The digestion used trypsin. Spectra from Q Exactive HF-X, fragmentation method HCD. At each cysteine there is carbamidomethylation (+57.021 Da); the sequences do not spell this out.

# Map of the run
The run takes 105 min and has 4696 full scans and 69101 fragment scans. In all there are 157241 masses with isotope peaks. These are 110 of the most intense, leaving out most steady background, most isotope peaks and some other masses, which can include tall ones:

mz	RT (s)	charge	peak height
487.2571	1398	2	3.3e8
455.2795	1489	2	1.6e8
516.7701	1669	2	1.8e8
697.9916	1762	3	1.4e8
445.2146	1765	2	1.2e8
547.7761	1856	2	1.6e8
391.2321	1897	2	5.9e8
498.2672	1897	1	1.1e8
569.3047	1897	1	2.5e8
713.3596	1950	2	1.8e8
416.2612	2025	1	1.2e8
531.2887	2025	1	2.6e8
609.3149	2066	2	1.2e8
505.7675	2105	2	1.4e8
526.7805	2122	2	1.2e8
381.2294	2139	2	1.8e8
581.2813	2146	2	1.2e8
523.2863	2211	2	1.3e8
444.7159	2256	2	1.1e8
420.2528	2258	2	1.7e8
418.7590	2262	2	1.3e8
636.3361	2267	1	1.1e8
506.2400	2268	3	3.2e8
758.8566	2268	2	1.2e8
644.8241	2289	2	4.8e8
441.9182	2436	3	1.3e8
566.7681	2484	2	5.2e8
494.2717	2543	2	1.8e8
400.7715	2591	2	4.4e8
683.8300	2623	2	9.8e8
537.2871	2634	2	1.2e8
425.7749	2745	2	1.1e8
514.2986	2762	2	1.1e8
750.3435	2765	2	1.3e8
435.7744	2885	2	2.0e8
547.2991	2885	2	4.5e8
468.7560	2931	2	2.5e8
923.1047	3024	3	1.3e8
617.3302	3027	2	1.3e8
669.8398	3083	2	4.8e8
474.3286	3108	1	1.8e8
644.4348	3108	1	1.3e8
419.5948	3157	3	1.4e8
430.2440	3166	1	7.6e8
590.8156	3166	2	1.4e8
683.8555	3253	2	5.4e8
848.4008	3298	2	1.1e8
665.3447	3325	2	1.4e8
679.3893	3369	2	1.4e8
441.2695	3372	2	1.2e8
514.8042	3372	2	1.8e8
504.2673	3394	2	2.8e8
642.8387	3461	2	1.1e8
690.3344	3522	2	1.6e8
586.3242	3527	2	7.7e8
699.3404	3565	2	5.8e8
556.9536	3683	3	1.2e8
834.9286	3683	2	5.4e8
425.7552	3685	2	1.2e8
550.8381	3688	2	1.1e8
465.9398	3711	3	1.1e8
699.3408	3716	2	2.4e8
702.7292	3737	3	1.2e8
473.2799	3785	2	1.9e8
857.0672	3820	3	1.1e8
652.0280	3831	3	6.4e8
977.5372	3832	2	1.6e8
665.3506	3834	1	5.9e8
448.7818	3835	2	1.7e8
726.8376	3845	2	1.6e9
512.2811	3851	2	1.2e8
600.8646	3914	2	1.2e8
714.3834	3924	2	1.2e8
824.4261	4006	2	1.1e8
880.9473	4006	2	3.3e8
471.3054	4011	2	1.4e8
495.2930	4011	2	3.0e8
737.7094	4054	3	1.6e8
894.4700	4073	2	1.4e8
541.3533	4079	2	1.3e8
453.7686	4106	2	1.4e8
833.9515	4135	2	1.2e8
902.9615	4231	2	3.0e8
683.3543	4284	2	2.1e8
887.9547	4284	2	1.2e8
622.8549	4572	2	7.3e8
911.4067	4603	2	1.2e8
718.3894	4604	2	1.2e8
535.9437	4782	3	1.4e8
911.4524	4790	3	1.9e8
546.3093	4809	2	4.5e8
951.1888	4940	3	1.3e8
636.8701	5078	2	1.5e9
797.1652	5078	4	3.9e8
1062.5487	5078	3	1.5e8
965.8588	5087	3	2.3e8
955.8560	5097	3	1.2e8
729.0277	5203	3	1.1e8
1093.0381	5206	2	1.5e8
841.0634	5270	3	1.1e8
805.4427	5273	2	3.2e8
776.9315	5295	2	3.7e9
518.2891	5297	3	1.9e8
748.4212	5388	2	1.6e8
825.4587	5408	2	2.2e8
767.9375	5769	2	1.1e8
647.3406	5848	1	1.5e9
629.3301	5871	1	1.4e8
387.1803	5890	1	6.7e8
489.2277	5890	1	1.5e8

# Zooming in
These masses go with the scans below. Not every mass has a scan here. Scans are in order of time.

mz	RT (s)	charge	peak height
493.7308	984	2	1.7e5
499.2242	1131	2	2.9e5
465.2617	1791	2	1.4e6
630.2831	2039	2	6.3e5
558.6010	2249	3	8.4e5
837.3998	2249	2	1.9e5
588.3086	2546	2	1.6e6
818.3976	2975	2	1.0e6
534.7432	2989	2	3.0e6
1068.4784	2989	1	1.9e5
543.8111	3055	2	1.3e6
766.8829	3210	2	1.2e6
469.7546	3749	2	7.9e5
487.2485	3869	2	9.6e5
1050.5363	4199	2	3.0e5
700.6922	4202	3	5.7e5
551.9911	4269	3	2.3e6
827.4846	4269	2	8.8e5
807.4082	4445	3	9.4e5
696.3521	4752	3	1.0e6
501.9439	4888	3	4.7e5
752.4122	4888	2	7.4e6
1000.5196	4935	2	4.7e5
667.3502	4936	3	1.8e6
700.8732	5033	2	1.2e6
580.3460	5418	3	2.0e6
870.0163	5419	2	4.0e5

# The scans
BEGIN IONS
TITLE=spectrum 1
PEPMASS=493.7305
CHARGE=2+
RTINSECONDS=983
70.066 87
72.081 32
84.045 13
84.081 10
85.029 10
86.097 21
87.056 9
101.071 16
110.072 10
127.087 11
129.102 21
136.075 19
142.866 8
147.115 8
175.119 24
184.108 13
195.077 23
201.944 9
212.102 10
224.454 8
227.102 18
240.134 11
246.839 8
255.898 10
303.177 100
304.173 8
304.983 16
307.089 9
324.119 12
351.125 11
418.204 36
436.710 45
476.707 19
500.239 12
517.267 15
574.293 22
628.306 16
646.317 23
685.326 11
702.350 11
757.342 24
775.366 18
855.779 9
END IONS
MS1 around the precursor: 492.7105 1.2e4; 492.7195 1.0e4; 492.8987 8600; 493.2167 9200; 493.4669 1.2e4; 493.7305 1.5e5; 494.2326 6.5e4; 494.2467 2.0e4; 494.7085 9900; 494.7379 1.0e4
Peptide: NPEEVDQR (0.99)
Peaks accounted for: [(70.066, "imm P"), (72.081, "imm V"), (84.045, "imm E-H2O"), (87.056, "a1+"), (101.071, "imm Q"), (175.119, "y1+"), (184.108, "a2+"), (195.077, "b2-NH3+"), (212.102, "b2+"), (227.102, "PE internal"), (303.177, "y2+"), (324.119, "b3-NH3+"), (418.204, "y3+"), (436.710, "y7++"), (500.239, "y4-NH3+"), (517.267, "y4+"), (628.306, "y5-H2O+"), (646.317, "y5+"), (757.342, "y6-H2O+"), (775.366, "y6+")]

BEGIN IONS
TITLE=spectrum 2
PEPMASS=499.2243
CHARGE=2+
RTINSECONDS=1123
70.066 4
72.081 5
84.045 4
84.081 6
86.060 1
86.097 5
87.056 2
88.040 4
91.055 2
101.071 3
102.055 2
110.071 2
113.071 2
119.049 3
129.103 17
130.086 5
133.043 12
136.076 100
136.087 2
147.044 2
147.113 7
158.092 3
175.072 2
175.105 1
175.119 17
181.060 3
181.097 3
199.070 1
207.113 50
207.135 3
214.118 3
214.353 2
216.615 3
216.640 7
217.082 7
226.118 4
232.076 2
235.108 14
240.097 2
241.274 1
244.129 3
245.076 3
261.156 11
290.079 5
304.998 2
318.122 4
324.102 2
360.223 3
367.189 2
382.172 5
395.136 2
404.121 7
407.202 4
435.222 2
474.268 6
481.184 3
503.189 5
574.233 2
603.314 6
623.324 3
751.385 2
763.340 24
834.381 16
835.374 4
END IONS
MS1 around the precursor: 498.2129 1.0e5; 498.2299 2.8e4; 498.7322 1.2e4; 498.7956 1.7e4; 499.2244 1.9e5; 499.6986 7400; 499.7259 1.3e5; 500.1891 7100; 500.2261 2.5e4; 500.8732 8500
Peptide: YACENVNK (0.99)
Peaks accounted for: [(72.081, "imm V"), (84.045, "imm E-H2O"), (84.081, "imm K-NH3"), (87.056, "imm N"), (102.055, "imm E"), (129.103, "y1-H2O+"), (130.086, "y1-NH3+"), (133.043, "imm C(cam)"), (136.076, "imm Y"), (147.113, "y1+"), (207.113, "a2+"), (214.118, "NV internal"), (232.076, "AC internal"), (235.108, "b2+"), (244.129, "y2-NH3+"), (261.156, "y2+"), (290.079, "CE internal"), (360.223, "y3+"), (382.172, "y6++"), (395.136, "b3+"), (404.121, "CEN internal"), (474.268, "y4+"), (503.189, "CENV internal"), (603.314, "y5+"), (763.340, "y6+"), (834.381, "y7+")]

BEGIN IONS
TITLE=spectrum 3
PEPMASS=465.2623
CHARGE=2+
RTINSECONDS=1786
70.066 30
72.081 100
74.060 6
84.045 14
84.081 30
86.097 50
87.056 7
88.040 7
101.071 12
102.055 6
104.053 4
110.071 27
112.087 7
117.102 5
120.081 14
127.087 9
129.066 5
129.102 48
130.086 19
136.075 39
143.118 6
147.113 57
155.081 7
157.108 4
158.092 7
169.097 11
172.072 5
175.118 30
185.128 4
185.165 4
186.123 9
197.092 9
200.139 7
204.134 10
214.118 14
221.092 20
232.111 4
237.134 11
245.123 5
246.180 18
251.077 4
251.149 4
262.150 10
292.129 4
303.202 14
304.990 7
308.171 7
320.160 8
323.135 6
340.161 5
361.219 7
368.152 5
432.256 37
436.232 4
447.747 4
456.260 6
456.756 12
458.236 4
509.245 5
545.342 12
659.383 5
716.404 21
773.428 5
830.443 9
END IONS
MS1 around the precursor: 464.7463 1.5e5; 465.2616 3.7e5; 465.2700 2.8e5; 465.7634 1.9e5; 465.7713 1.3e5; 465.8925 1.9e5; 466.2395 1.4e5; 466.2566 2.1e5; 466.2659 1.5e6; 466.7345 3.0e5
Peptide: VNGNIAVSR (0.99)
Peaks accounted for: [(72.081, "imm V"), (86.097, "imm L/I"), (87.056, "imm N"), (112.087, "imm R-NH3"), (157.108, "y1-H2O+"), (158.092, "y1-NH3+"), (175.118, "y1+"), (186.123, "a2+"), (197.092, "b2-NH3+"), (214.118, "b2+"), (245.123, "y2-NH3+"), (262.150, "y2+"), (361.219, "y3+"), (368.152, "b4-NH3+"), (432.256, "y4+"), (456.260, "precursor-H2O++"), (545.342, "y5+"), (659.383, "y6+"), (716.404, "y7+"), (830.443, "y8+")]

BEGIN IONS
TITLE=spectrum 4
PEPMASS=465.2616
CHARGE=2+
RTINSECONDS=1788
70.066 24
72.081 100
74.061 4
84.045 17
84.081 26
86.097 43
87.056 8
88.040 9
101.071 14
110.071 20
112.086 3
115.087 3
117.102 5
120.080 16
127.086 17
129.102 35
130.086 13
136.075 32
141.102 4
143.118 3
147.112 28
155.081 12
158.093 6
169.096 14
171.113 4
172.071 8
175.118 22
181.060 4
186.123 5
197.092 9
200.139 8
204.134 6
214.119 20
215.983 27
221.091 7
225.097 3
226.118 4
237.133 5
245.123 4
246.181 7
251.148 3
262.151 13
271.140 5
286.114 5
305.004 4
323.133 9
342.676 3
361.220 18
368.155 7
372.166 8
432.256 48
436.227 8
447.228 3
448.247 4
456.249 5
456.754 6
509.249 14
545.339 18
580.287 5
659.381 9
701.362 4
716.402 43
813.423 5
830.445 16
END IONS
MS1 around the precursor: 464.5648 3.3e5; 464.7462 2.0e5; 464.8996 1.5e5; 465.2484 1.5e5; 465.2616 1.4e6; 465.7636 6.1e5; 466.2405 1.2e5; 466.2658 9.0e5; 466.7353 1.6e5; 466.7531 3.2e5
The same precursor as scan 3 and at about the same time. Shared peaks include that scan's y1+, y2+, y3+, y4+, y5+, y6+, y7+ and y8+.
Peptide: VNGNIAVSR (0.99)
Peaks accounted for: [(72.081, "imm V"), (86.097, "imm L/I"), (87.056, "imm N"), (112.086, "imm R-NH3"), (143.118, "AV-CO internal"), (158.093, "y1-NH3+"), (171.113, "AV internal"), (172.071, "NG internal"), (175.118, "y1+"), (186.123, "a2+"), (197.092, "b2-NH3+"), (214.119, "b2+"), (245.123, "y2-NH3+"), (262.151, "y2+"), (271.140, "b3+"), (286.114, "NGN internal"), (361.220, "y3+"), (368.155, "b4-NH3+"), (432.256, "y4+"), (545.339, "y5+"), (659.381, "y6+"), (716.402, "y7+"), (813.423, "y8-NH3+"), (830.445, "y8+")]

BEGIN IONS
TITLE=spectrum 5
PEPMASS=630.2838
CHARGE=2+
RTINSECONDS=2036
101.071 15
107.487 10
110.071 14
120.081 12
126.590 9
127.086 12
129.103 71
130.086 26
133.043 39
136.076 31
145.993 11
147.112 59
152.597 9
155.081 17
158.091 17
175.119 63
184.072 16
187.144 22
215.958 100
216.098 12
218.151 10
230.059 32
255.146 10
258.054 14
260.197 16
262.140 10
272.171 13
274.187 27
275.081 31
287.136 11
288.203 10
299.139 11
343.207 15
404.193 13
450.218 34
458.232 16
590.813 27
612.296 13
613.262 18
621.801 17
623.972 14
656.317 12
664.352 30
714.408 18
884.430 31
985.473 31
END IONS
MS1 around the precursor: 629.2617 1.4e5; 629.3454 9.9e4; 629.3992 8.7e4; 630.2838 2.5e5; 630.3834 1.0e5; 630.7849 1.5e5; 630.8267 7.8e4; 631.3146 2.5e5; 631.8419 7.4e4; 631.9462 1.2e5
Peptide: CNTGYTLSTDK (0.90)
Peaks accounted for: [(129.103, "y1-H2O+"), (130.086, "y1-NH3+"), (133.043, "a1+"), (136.076, "imm Y"), (147.112, "y1+"), (258.054, "b2-NH3+"), (262.140, "y2+"), (275.081, "b2+"), (450.218, "y4+"), (664.352, "y6+"), (884.430, "y8+"), (985.473, "y9+")]

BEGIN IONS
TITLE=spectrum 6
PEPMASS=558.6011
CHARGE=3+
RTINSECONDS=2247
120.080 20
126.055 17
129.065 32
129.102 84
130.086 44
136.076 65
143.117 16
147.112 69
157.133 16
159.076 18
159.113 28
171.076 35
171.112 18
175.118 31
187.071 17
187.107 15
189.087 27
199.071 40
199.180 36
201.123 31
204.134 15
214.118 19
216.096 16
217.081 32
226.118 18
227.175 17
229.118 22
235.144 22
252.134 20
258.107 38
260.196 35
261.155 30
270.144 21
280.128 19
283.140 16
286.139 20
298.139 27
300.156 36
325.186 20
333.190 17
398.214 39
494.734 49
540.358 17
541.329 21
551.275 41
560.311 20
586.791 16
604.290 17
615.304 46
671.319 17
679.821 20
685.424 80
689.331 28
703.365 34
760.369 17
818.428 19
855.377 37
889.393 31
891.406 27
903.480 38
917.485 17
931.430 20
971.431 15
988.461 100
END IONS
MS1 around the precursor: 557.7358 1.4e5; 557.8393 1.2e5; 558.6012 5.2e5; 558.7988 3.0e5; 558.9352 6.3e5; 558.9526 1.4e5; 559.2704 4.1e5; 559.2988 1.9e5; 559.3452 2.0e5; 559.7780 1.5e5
Peptide: ESVEGAIGGNAYQHNK (0.99)
Peaks accounted for: [(129.102, "y1-H2O+"), (130.086, "y1-NH3+"), (136.076, "imm Y"), (147.112, "y1+"), (189.087, "a2+"), (199.071, "b2-H2O+"), (217.081, "b2+"), (258.107, "EGA internal"), (261.155, "y2+"), (286.139, "VEG internal"), (298.139, "b3-H2O+"), (398.214, "y3+"), (494.734, "y9++"), (551.275, "y10++"), (586.791, "y11++"), (615.304, "y12++"), (671.319, "y13-NH3++"), (679.821, "y13++"), (689.331, "y5+"), (760.369, "y6+"), (931.430, "y8+"), (971.431, "y9-NH3+"), (988.461, "y9+")]

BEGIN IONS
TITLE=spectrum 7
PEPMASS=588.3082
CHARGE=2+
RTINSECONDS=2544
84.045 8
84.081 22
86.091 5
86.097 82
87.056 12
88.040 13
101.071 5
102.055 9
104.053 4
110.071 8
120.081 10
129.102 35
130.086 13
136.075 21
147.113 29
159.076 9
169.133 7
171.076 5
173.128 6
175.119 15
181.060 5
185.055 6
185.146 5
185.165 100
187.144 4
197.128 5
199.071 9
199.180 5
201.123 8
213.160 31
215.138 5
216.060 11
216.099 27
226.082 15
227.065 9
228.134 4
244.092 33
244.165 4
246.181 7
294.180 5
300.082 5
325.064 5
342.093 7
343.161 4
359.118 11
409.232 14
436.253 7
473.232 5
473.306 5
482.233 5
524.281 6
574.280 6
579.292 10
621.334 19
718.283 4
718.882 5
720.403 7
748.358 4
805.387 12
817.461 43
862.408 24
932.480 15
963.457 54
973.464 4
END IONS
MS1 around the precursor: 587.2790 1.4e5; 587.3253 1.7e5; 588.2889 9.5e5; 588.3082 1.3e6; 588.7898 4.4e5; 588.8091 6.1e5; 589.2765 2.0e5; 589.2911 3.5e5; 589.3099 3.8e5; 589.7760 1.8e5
Peptide: LVTGGCDNLVK (0.99)
Peaks accounted for: [(84.081, "imm K-NH3"), (86.097, "imm L/I"), (87.056, "imm N"), (88.040, "imm D"), (129.102, "y1-H2O+"), (130.086, "y1-NH3+"), (147.113, "y1+"), (159.076, "TG internal"), (173.128, "VT-CO internal"), (185.165, "a2+"), (201.123, "VT internal"), (213.160, "b2+"), (216.099, "TGG internal"), (228.134, "NL internal"), (246.181, "y2+"), (343.161, "DNL internal"), (473.306, "y4+"), (482.233, "y9++"), (805.387, "y7+"), (862.408, "y8+"), (963.457, "y9+")]

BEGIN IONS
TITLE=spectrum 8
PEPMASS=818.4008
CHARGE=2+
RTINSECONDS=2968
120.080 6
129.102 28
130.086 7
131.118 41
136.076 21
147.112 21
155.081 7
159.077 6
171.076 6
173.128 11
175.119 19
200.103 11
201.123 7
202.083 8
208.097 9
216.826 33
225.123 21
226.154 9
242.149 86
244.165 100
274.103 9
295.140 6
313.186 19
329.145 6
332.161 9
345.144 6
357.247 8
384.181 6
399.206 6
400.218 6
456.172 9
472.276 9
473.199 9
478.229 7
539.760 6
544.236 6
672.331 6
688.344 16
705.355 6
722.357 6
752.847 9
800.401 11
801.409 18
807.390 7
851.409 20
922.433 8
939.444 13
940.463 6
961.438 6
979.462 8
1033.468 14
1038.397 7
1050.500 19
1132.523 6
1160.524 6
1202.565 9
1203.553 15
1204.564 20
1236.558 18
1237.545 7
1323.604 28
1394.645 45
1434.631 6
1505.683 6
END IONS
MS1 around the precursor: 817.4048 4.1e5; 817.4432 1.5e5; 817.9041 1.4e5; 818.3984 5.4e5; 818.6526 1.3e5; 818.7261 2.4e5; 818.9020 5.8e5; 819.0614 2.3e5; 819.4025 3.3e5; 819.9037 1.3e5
Peptide: LQASGEAQYTDDIPK (0.99)
Peaks accounted for: [(129.102, "y1-H2O+"), (130.086, "y1-NH3+"), (136.076, "imm Y"), (147.112, "y1+"), (159.077, "AS internal"), (200.103, "QA internal"), (225.123, "b2-NH3+"), (226.154, "y2-H2O+"), (242.149, "b2+"), (244.165, "y2+"), (274.103, "SGE internal"), (313.186, "b3+"), (329.145, "EAQ internal"), (357.247, "y3+"), (400.218, "b4+"), (472.276, "y4+"), (688.344, "y6+"), (752.847, "y14-H2O++"), (851.409, "y7+"), (979.462, "y8+"), (1033.468, "y9-NH3+"), (1050.500, "y9+"), (1236.558, "y11+"), (1323.604, "y12+"), (1394.645, "y13+"), (1505.683, "y14-NH3+")]

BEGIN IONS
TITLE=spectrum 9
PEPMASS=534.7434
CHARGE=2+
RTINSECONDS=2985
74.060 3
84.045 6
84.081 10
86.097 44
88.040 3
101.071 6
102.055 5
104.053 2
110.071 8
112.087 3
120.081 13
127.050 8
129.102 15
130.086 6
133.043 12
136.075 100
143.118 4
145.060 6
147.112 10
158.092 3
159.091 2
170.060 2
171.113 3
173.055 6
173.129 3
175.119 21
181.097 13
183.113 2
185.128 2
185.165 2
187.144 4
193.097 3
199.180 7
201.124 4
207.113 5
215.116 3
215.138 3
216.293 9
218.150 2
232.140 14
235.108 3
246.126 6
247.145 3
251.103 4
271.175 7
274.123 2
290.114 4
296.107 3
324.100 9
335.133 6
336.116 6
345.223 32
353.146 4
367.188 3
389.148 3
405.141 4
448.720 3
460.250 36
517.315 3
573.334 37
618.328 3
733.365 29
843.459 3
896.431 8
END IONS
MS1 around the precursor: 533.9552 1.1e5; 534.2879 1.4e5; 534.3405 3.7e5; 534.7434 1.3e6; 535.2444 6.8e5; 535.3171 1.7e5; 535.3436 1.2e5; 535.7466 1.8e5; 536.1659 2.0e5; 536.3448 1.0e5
Peptide: GDYCIDIGR (0.99)
Peaks accounted for: [(86.097, "imm L/I"), (88.040, "imm D"), (112.087, "imm R-NH3"), (133.043, "imm C(cam)"), (136.075, "imm Y"), (143.118, "IG-CO internal"), (145.060, "a2+"), (158.092, "y1-NH3+"), (171.113, "IG internal"), (173.055, "b2+"), (175.119, "y1+"), (215.116, "y2-NH3+"), (232.140, "y2+"), (246.126, "CI-CO internal"), (274.123, "CI internal"), (296.107, "YC-CO internal"), (324.100, "YC internal"), (336.116, "b3+"), (345.223, "y3+"), (367.188, "y6++"), (389.148, "CID internal"), (448.720, "y7++"), (460.250, "y4+"), (573.334, "y5+"), (733.365, "y6+"), (896.431, "y7+")]

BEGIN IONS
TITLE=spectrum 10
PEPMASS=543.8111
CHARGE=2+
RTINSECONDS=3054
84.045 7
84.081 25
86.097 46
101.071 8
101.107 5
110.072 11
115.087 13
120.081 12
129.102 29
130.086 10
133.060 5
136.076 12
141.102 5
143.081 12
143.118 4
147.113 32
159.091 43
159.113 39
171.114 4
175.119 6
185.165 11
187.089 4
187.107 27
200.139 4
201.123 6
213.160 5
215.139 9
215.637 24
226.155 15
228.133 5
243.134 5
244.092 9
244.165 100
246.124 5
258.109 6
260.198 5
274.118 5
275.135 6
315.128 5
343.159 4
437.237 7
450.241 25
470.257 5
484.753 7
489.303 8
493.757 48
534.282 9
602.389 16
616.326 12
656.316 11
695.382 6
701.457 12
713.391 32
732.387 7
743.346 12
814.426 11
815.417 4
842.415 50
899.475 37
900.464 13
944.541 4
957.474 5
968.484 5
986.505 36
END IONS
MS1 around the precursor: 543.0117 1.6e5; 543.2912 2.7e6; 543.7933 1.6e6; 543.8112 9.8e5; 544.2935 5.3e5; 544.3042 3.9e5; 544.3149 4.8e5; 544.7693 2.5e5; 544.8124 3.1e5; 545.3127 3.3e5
Peptide: AADQVLTQLK (0.95)
Peaks accounted for: [(84.045, "imm Q-NH3"), (84.081, "imm K-NH3"), (86.097, "imm L/I"), (101.071, "imm Q"), (101.107, "imm K"), (115.087, "a2+"), (129.102, "y1-H2O+"), (130.086, "y1-NH3+"), (143.081, "b2+"), (147.113, "y1+"), (258.109, "b3+"), (260.198, "y2+"), (489.303, "y4+"), (602.389, "y5+"), (701.457, "y6+"), (944.541, "y8+")]

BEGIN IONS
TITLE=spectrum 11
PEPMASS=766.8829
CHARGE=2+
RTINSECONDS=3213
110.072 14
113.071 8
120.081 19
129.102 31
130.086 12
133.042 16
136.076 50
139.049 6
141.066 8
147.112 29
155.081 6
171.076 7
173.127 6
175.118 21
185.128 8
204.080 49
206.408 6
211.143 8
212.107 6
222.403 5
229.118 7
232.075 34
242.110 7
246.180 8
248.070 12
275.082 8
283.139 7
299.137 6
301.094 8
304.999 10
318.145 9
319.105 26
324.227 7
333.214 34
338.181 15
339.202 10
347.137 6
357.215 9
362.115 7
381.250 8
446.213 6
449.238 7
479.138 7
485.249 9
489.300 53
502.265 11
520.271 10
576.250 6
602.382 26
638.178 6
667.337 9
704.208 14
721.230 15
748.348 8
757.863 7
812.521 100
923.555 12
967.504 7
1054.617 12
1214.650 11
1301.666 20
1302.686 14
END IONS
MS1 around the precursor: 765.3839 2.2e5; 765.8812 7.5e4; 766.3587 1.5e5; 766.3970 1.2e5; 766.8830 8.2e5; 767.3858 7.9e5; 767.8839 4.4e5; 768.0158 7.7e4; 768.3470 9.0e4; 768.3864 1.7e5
Peptide: CASCNQPIIGVSVK (0.99)
Peaks accounted for: [(129.102, "y1-H2O+"), (130.086, "y1-NH3+"), (133.042, "a1+"), (147.112, "y1+"), (204.080, "a2+"), (211.143, "PI internal"), (232.075, "b2+"), (246.180, "y2+"), (248.070, "SC internal"), (275.082, "CN internal"), (301.094, "b3-H2O+"), (319.105, "b3+"), (324.227, "PII internal"), (333.214, "y3+"), (339.202, "QPI internal"), (381.250, "PIIG internal"), (479.138, "b4+"), (489.300, "y5+"), (602.382, "y6+"), (704.208, "b6-NH3+"), (721.230, "b6+"), (757.863, "precursor-H2O++"), (812.521, "y8+"), (923.555, "y9-NH3+"), (1054.617, "y10+"), (1214.650, "y11+"), (1301.666, "y12+")]

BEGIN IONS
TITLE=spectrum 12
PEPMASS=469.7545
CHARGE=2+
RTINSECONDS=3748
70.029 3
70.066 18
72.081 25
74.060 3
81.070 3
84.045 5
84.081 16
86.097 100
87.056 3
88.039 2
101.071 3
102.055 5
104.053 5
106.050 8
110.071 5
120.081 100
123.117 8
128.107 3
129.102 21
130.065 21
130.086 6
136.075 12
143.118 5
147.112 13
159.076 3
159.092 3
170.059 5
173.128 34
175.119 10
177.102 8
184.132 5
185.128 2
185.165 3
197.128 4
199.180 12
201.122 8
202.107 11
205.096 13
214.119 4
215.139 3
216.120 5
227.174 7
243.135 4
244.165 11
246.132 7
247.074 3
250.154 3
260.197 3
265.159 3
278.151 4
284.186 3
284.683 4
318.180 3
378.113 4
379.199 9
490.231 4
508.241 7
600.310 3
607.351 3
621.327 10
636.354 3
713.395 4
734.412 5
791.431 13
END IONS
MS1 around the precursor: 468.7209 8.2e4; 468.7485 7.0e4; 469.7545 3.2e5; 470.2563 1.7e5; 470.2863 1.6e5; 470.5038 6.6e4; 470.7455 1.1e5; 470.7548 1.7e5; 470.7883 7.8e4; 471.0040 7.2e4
Peptide: FGLIETMK (0.99)
Peaks accounted for: [(74.060, "imm T"), (84.045, "imm E-H2O"), (84.081, "imm K-NH3"), (86.097, "imm L/I"), (102.055, "imm E"), (104.053, "imm M"), (120.081, "imm F"), (129.102, "y1-H2O+"), (130.086, "y1-NH3+"), (147.112, "y1+"), (177.102, "a2+"), (199.180, "LI-CO internal"), (205.096, "b2+"), (215.139, "IE-CO internal"), (227.174, "LI internal"), (243.135, "IE internal"), (278.151, "y2+"), (318.180, "b3+"), (379.199, "y3+"), (490.231, "y4-H2O+"), (508.241, "y4+"), (621.327, "y5+"), (734.412, "y6+"), (791.431, "y7+")]

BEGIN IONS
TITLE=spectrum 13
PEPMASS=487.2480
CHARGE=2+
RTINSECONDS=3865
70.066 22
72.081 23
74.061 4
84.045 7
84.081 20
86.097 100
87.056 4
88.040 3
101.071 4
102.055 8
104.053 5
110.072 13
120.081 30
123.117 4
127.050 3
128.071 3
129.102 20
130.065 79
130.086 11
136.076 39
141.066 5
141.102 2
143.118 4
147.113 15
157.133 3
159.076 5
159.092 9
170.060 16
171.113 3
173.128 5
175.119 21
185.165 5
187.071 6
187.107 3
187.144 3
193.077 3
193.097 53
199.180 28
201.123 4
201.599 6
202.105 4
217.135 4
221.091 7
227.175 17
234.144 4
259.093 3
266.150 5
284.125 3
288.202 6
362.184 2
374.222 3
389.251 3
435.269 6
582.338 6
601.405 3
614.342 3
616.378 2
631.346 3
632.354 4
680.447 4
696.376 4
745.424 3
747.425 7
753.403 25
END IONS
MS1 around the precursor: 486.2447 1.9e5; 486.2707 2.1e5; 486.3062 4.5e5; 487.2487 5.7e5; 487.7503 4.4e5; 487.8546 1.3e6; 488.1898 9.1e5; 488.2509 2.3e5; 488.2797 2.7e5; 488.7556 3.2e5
Peptide: GYGNFFIR (0.99)
Peaks accounted for: [(86.097, "imm L/I"), (87.056, "imm N"), (120.081, "imm F"), (136.076, "imm Y"), (175.119, "y1+"), (193.097, "a2+"), (221.091, "b2+"), (288.202, "y2+"), (435.269, "y3+"), (582.338, "y4+"), (696.376, "y5+"), (753.403, "y6+")]

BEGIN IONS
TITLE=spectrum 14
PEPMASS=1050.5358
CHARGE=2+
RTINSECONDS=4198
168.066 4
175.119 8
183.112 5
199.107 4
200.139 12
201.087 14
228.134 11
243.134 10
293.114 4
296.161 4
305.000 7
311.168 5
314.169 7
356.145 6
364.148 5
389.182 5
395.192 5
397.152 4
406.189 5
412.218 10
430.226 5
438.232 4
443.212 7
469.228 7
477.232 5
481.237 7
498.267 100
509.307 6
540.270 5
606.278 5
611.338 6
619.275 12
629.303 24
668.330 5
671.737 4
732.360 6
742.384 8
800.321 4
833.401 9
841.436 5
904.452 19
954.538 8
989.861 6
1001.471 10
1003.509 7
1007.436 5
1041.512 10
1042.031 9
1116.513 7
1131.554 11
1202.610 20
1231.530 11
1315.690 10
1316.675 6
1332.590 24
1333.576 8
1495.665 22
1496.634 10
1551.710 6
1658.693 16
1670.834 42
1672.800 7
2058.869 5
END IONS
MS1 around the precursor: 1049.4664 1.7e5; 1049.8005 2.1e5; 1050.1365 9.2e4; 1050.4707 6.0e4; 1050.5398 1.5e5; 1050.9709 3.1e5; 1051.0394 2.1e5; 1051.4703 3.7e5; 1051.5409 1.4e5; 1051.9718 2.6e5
Peptide: QVTTPEEIAQVATISANGDR (0.99)
Peaks accounted for: [(175.119, "y1+"), (200.139, "a2+"), (228.134, "b2+"), (296.161, "EIA-H2O internal"), (311.168, "b3-H2O+"), (314.169, "EIA internal"), (356.145, "PEE internal"), (412.218, "b4-H2O+"), (430.226, "b4+"), (443.212, "EEIA internal"), (469.228, "PEEI internal"), (619.275, "y6+"), (732.360, "y7+"), (833.401, "y8+"), (904.452, "y9+"), (1003.509, "y10+"), (1041.512, "precursor-H2O++"), (1042.031, "precursor-NH3++"), (1131.554, "y11+"), (1202.610, "y12+"), (1315.690, "y13+"), (1670.834, "y16+")]

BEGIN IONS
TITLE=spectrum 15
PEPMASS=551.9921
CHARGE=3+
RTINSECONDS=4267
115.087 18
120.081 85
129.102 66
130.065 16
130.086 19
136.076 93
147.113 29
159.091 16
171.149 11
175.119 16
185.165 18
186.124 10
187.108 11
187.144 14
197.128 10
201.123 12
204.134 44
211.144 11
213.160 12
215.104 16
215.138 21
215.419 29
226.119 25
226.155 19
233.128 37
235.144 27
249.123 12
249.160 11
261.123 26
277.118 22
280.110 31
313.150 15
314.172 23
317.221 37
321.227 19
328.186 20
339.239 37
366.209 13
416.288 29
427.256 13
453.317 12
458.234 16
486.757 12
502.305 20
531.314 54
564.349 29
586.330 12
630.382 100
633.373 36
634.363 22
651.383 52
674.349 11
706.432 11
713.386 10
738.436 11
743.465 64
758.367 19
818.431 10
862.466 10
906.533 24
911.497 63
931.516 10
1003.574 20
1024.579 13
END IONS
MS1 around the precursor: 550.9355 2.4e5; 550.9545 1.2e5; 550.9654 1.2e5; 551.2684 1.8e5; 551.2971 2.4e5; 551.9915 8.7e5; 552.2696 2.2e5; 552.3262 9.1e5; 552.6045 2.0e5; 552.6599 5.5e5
Peptide: KPLPQSPYIVDVLGK (0.99)
Peaks accounted for: [(129.102, "y1-H2O+"), (130.086, "y1-NH3+"), (136.076, "imm Y"), (147.113, "y1+"), (185.165, "IV-CO internal"), (186.124, "y2-H2O+"), (187.108, "y2-NH3+"), (204.134, "y2+"), (211.144, "PL internal"), (213.160, "IV internal"), (215.104, "VD internal"), (226.119, "PQ internal"), (226.155, "b2+"), (233.128, "PY-CO internal"), (261.123, "PY internal"), (313.150, "PQS internal"), (314.172, "VDV internal"), (317.221, "y3+"), (321.227, "b3-H2O+"), (328.186, "IVD internal"), (339.239, "b3+"), (366.209, "b7-NH3++"), (416.288, "y4+"), (427.256, "IVDV internal"), (531.314, "y5+"), (564.349, "b5+"), (630.382, "y6+"), (633.373, "b6-H2O+"), (651.383, "b6+"), (743.465, "y7+"), (906.533, "y8+"), (911.497, "b8+"), (1003.574, "y9+"), (1024.579, "b9+")]

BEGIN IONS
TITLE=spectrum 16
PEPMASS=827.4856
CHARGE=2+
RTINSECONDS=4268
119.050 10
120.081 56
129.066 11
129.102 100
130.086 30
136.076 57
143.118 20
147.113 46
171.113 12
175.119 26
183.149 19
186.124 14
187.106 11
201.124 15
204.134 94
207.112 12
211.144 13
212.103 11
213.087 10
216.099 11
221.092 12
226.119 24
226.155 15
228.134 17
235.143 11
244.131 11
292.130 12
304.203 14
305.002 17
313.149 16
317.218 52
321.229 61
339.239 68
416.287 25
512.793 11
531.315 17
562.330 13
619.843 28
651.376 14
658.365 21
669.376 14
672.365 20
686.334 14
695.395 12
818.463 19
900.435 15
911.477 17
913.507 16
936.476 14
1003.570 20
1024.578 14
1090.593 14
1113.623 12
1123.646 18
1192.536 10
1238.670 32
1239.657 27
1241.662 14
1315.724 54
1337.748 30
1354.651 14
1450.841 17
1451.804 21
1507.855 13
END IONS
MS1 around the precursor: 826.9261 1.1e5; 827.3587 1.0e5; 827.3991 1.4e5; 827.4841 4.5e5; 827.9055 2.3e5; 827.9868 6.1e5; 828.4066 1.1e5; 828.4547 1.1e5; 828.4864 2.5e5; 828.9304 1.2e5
Same neutral mass as scan 15, in a different charge state and at about the same time. The peaks in common include that scan's b6+, b9+, y1+, y2+, y3+, y4+, y5+ and y9+.
Peptide: KPLPQSPYIVDVLGK (0.99)
Peaks accounted for: [(129.102, "y1-H2O+"), (130.086, "y1-NH3+"), (136.076, "imm Y"), (143.118, "LG-CO internal"), (147.113, "y1+"), (171.113, "LG internal"), (183.149, "PL-CO internal"), (186.124, "y2-H2O+"), (187.106, "y2-NH3+"), (204.134, "y2+"), (211.144, "PL internal"), (216.099, "QS internal"), (226.119, "PQ internal"), (226.155, "b2+"), (313.149, "PQS internal"), (317.218, "y3+"), (321.229, "b3-H2O+"), (339.239, "b3+"), (416.287, "y4+"), (512.793, "b9++"), (531.315, "y5+"), (562.330, "b10++"), (619.843, "b11++"), (651.376, "b6+"), (658.365, "y12++"), (669.376, "b12++"), (1003.570, "y9+"), (1024.578, "b9+"), (1123.646, "b10+"), (1238.670, "b11+"), (1315.724, "y12+"), (1337.748, "b12+"), (1450.841, "b13+"), (1507.855, "b14+")]

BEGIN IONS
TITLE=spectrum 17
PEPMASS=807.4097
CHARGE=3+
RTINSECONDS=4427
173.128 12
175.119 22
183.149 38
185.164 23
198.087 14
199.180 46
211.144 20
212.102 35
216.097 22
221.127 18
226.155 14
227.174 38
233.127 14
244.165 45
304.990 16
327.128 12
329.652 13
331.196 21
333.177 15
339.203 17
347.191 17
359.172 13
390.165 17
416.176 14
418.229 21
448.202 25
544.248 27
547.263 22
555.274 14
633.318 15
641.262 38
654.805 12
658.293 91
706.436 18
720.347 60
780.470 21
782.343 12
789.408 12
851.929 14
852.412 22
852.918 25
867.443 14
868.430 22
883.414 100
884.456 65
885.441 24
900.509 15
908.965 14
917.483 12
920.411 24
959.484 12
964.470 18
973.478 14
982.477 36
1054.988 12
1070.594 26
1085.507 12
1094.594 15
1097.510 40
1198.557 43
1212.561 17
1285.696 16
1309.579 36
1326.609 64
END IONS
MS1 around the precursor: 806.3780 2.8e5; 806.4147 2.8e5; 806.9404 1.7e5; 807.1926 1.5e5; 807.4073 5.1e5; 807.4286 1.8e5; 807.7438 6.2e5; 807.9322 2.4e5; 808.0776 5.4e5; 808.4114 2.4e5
Peptide: LLPNFGQNPIQTDVYSNTSSPK (0.99)
Peaks accounted for: [(183.149, "LP-CO internal"), (198.087, "NT-H2O internal"), (199.180, "a2+"), (211.144, "LP internal"), (212.102, "PN internal"), (216.097, "NT internal"), (226.155, "y2-H2O+"), (227.174, "b2+"), (244.165, "y2+"), (331.196, "y3+"), (339.203, "PIQ internal"), (359.172, "PNF internal"), (418.229, "y4+"), (544.248, "PNFGQ internal"), (555.274, "PIQTD internal"), (633.318, "y6+"), (654.805, "y12-H2O++"), (658.293, "PNFGQN internal"), (720.347, "y7+"), (867.443, "b8-NH3+"), (883.414, "y8+"), (884.456, "b8+"), (964.470, "b9-NH3+"), (982.477, "y9+"), (1094.594, "b10+"), (1097.510, "y10+"), (1198.557, "y11+"), (1309.579, "y12-NH3+"), (1326.609, "y12+")]

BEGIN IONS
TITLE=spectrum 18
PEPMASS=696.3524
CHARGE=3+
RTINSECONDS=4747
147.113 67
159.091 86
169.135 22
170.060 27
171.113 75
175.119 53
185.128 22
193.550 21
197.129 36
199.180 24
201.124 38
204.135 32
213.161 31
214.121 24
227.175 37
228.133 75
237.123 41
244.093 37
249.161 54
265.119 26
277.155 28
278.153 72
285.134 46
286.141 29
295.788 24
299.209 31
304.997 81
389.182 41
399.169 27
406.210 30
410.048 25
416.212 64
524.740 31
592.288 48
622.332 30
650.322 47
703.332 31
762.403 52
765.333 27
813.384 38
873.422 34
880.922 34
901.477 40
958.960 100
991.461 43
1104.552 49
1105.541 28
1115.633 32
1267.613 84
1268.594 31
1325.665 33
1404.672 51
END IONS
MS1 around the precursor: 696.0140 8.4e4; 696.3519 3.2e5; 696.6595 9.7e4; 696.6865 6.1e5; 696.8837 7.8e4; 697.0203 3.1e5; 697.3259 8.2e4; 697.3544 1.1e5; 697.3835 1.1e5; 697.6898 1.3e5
Peptide: GIGVENIHYLNDGLWQMK (0.99)
Peaks accounted for: [(147.113, "y1+"), (159.091, "imm W"), (171.113, "b2+"), (228.133, "b3+"), (244.093, "EN internal"), (249.161, "YL-CO internal"), (277.155, "YL internal"), (278.153, "y2+"), (286.141, "GVE internal"), (389.182, "y3-NH3+"), (406.210, "y3+"), (592.288, "y4+"), (762.403, "y6+"), (880.922, "y14++"), (958.960, "y16++"), (991.461, "y8+"), (1104.552, "y9+"), (1267.613, "y10+"), (1325.665, "b12+"), (1404.672, "y11+")]

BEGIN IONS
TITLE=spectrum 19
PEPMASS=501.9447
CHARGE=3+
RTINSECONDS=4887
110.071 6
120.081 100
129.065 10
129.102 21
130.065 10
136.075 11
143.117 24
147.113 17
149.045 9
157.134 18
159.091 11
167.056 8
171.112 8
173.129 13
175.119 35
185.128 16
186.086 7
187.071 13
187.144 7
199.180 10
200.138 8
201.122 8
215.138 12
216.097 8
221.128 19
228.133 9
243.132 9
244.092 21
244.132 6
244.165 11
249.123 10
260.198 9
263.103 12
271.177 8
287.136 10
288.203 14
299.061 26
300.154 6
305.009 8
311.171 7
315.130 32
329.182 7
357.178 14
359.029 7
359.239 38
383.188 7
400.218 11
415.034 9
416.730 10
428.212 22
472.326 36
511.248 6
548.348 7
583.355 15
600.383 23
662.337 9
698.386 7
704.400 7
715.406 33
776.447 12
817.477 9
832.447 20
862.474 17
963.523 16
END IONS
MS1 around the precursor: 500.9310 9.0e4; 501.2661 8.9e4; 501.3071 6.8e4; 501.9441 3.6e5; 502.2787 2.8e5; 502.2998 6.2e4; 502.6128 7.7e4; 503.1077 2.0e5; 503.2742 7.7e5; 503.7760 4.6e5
Peptide: AGGEIITFDQLALR (0.99)
Peaks accounted for: [(120.081, "imm F"), (129.065, "b2+"), (157.134, "LA-CO internal"), (175.119, "y1+"), (185.128, "LA internal"), (186.086, "b3+"), (187.071, "GE internal"), (187.144, "IT-CO internal"), (215.138, "IT internal"), (216.097, "DQ-CO internal"), (221.128, "TF-CO internal"), (243.132, "EI internal"), (244.092, "DQ internal"), (249.123, "TF internal"), (263.103, "FD internal"), (271.177, "y2-NH3+"), (287.136, "a4+"), (288.203, "y2+"), (300.154, "GEI internal"), (315.130, "b4+"), (357.178, "DQL internal"), (359.239, "y3+"), (400.218, "a5+"), (428.212, "b5+"), (472.326, "y4+"), (583.355, "y5-NH3+"), (600.383, "y5+"), (698.386, "y6-NH3+"), (715.406, "y6+"), (862.474, "y7+"), (963.523, "y8+")]

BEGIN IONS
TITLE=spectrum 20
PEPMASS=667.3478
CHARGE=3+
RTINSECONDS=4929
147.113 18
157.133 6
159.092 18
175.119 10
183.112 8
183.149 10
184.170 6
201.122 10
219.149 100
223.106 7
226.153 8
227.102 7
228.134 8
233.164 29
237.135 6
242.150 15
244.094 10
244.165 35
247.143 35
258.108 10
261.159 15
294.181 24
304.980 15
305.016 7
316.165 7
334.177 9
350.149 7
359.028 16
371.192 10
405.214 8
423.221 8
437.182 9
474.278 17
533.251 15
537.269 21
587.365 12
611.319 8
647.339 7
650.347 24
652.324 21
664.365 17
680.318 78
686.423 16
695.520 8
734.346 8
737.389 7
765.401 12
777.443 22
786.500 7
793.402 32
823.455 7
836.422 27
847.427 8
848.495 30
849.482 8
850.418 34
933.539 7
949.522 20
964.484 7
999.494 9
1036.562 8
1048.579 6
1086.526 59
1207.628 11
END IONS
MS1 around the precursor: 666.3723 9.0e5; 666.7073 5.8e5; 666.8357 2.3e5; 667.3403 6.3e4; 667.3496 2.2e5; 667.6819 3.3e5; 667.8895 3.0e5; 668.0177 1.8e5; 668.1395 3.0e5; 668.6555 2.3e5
Peptide: RMSGTFVGNTTAIQELFK (0.98)
Peaks accounted for: [(147.113, "y1+"), (294.181, "y2+"), (371.192, "IQE internal"), (405.214, "GTFV internal"), (533.251, "b5+"), (611.319, "y11++"), (647.339, "y5-NH3+"), (652.324, "a6+"), (664.365, "y5+"), (680.318, "b6+"), (777.443, "y6+"), (836.422, "b8+"), (848.495, "y7+"), (949.522, "y8+")]

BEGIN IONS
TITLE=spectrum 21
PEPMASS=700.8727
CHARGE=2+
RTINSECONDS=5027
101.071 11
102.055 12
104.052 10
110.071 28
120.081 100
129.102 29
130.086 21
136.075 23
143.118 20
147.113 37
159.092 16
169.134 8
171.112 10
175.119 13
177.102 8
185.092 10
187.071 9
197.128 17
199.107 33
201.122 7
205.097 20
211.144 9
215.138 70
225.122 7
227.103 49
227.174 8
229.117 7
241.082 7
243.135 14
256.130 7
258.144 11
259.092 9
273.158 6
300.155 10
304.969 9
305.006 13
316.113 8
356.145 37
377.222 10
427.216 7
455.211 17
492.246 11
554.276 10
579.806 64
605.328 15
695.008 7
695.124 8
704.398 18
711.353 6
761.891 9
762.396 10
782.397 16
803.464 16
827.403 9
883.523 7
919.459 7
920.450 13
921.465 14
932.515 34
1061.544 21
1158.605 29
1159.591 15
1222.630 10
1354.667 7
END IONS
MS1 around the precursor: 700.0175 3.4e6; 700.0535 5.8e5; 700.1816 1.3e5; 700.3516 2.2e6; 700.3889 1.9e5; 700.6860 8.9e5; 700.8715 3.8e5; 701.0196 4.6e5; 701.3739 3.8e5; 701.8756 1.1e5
Peptide: EIPEEVVLDMVK (0.99)
Peaks accounted for: [(102.055, "a1+"), (104.052, "imm M"), (129.102, "y1-H2O+"), (130.086, "y1-NH3+"), (147.113, "y1+"), (215.138, "a2+"), (225.122, "b2-H2O+"), (243.135, "b2+"), (356.145, "PEE internal"), (377.222, "y3+"), (455.211, "PEEV internal"), (492.246, "y4+"), (579.806, "y10++"), (605.328, "y5+"), (704.398, "y6+"), (803.464, "y7+"), (932.515, "y8+"), (1061.544, "y9+"), (1158.605, "y10+")]

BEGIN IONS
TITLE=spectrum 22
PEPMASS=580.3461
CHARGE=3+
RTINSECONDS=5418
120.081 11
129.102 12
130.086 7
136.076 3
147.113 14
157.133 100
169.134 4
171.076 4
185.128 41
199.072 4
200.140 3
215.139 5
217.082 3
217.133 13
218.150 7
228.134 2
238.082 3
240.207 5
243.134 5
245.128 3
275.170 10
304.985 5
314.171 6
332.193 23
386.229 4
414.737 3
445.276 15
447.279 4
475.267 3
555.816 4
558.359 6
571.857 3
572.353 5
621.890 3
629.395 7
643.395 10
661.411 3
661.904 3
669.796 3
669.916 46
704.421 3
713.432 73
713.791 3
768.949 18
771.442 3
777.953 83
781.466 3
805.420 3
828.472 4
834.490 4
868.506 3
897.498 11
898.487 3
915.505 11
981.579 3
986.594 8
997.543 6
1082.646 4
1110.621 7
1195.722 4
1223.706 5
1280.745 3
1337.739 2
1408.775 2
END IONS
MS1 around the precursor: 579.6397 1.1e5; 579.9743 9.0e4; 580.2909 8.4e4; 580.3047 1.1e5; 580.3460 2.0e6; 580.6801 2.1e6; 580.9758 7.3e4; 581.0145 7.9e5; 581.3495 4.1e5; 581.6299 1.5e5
Peptide: ALESPVRPFLAILGGAK (0.99)
Peaks accounted for: [(120.081, "imm F"), (129.102, "y1-H2O+"), (130.086, "y1-NH3+"), (147.113, "y1+"), (157.133, "a2+"), (185.128, "b2+"), (199.072, "ES-H2O internal"), (200.140, "y2-H2O+"), (215.139, "LE-CO internal"), (217.082, "ES internal"), (217.133, "PF-CO internal"), (218.150, "y2+"), (228.134, "LGG internal"), (243.134, "LE internal"), (245.128, "PF internal"), (275.170, "y3+"), (314.171, "b3+"), (332.193, "y4+"), (445.276, "y5+"), (555.816, "b10++"), (558.359, "y6+"), (571.857, "y11++"), (629.395, "y7+"), (669.916, "y13++"), (704.421, "b13++"), (713.432, "y14++"), (768.949, "y15-H2O++"), (777.953, "y15++"), (834.490, "y16++"), (986.594, "y10+"), (997.543, "b9+"), (1110.621, "b10+")]

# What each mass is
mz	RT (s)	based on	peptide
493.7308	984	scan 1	NPEEVDQR
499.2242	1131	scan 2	YACENVNK
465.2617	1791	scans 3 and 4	VNGNIAVSR
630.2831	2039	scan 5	CNTGYTLSTDK
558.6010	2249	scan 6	ESVEGAIGGNAYQHNK
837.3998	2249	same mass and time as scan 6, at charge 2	ESVEGAIGGNAYQHNK
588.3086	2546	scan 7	LVTGGCDNLVK
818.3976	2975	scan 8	LQASGEAQYTDDIPK
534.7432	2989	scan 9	GDYCIDIGR
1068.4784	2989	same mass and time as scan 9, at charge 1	GDYCIDIGR
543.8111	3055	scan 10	AADQVLTQLK
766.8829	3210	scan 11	CASCNQPIIGVSVK
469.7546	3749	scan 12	FGLIETMK
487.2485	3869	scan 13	GYGNFFIR
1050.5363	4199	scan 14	QVTTPEEIAQVATISANGDR
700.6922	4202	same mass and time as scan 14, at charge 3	QVTTPEEIAQVATISANGDR
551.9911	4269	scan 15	KPLPQSPYIVDVLGK
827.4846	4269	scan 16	KPLPQSPYIVDVLGK
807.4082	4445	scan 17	LLPNFGQNPIQTDVYSNTSSPK
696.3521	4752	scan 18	GIGVENIHYLNDGLWQMK
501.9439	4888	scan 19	AGGEIITFDQLALR
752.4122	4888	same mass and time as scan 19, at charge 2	AGGEIITFDQLALR
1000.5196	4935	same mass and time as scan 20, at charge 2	RMSGTFVGNTTAIQELFK
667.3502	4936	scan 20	RMSGTFVGNTTAIQELFK
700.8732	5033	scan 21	EIPEEVVLDMVK
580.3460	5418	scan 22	ALESPVRPFLAILGGAK
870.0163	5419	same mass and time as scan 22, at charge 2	ALESPVRPFLAILGGAK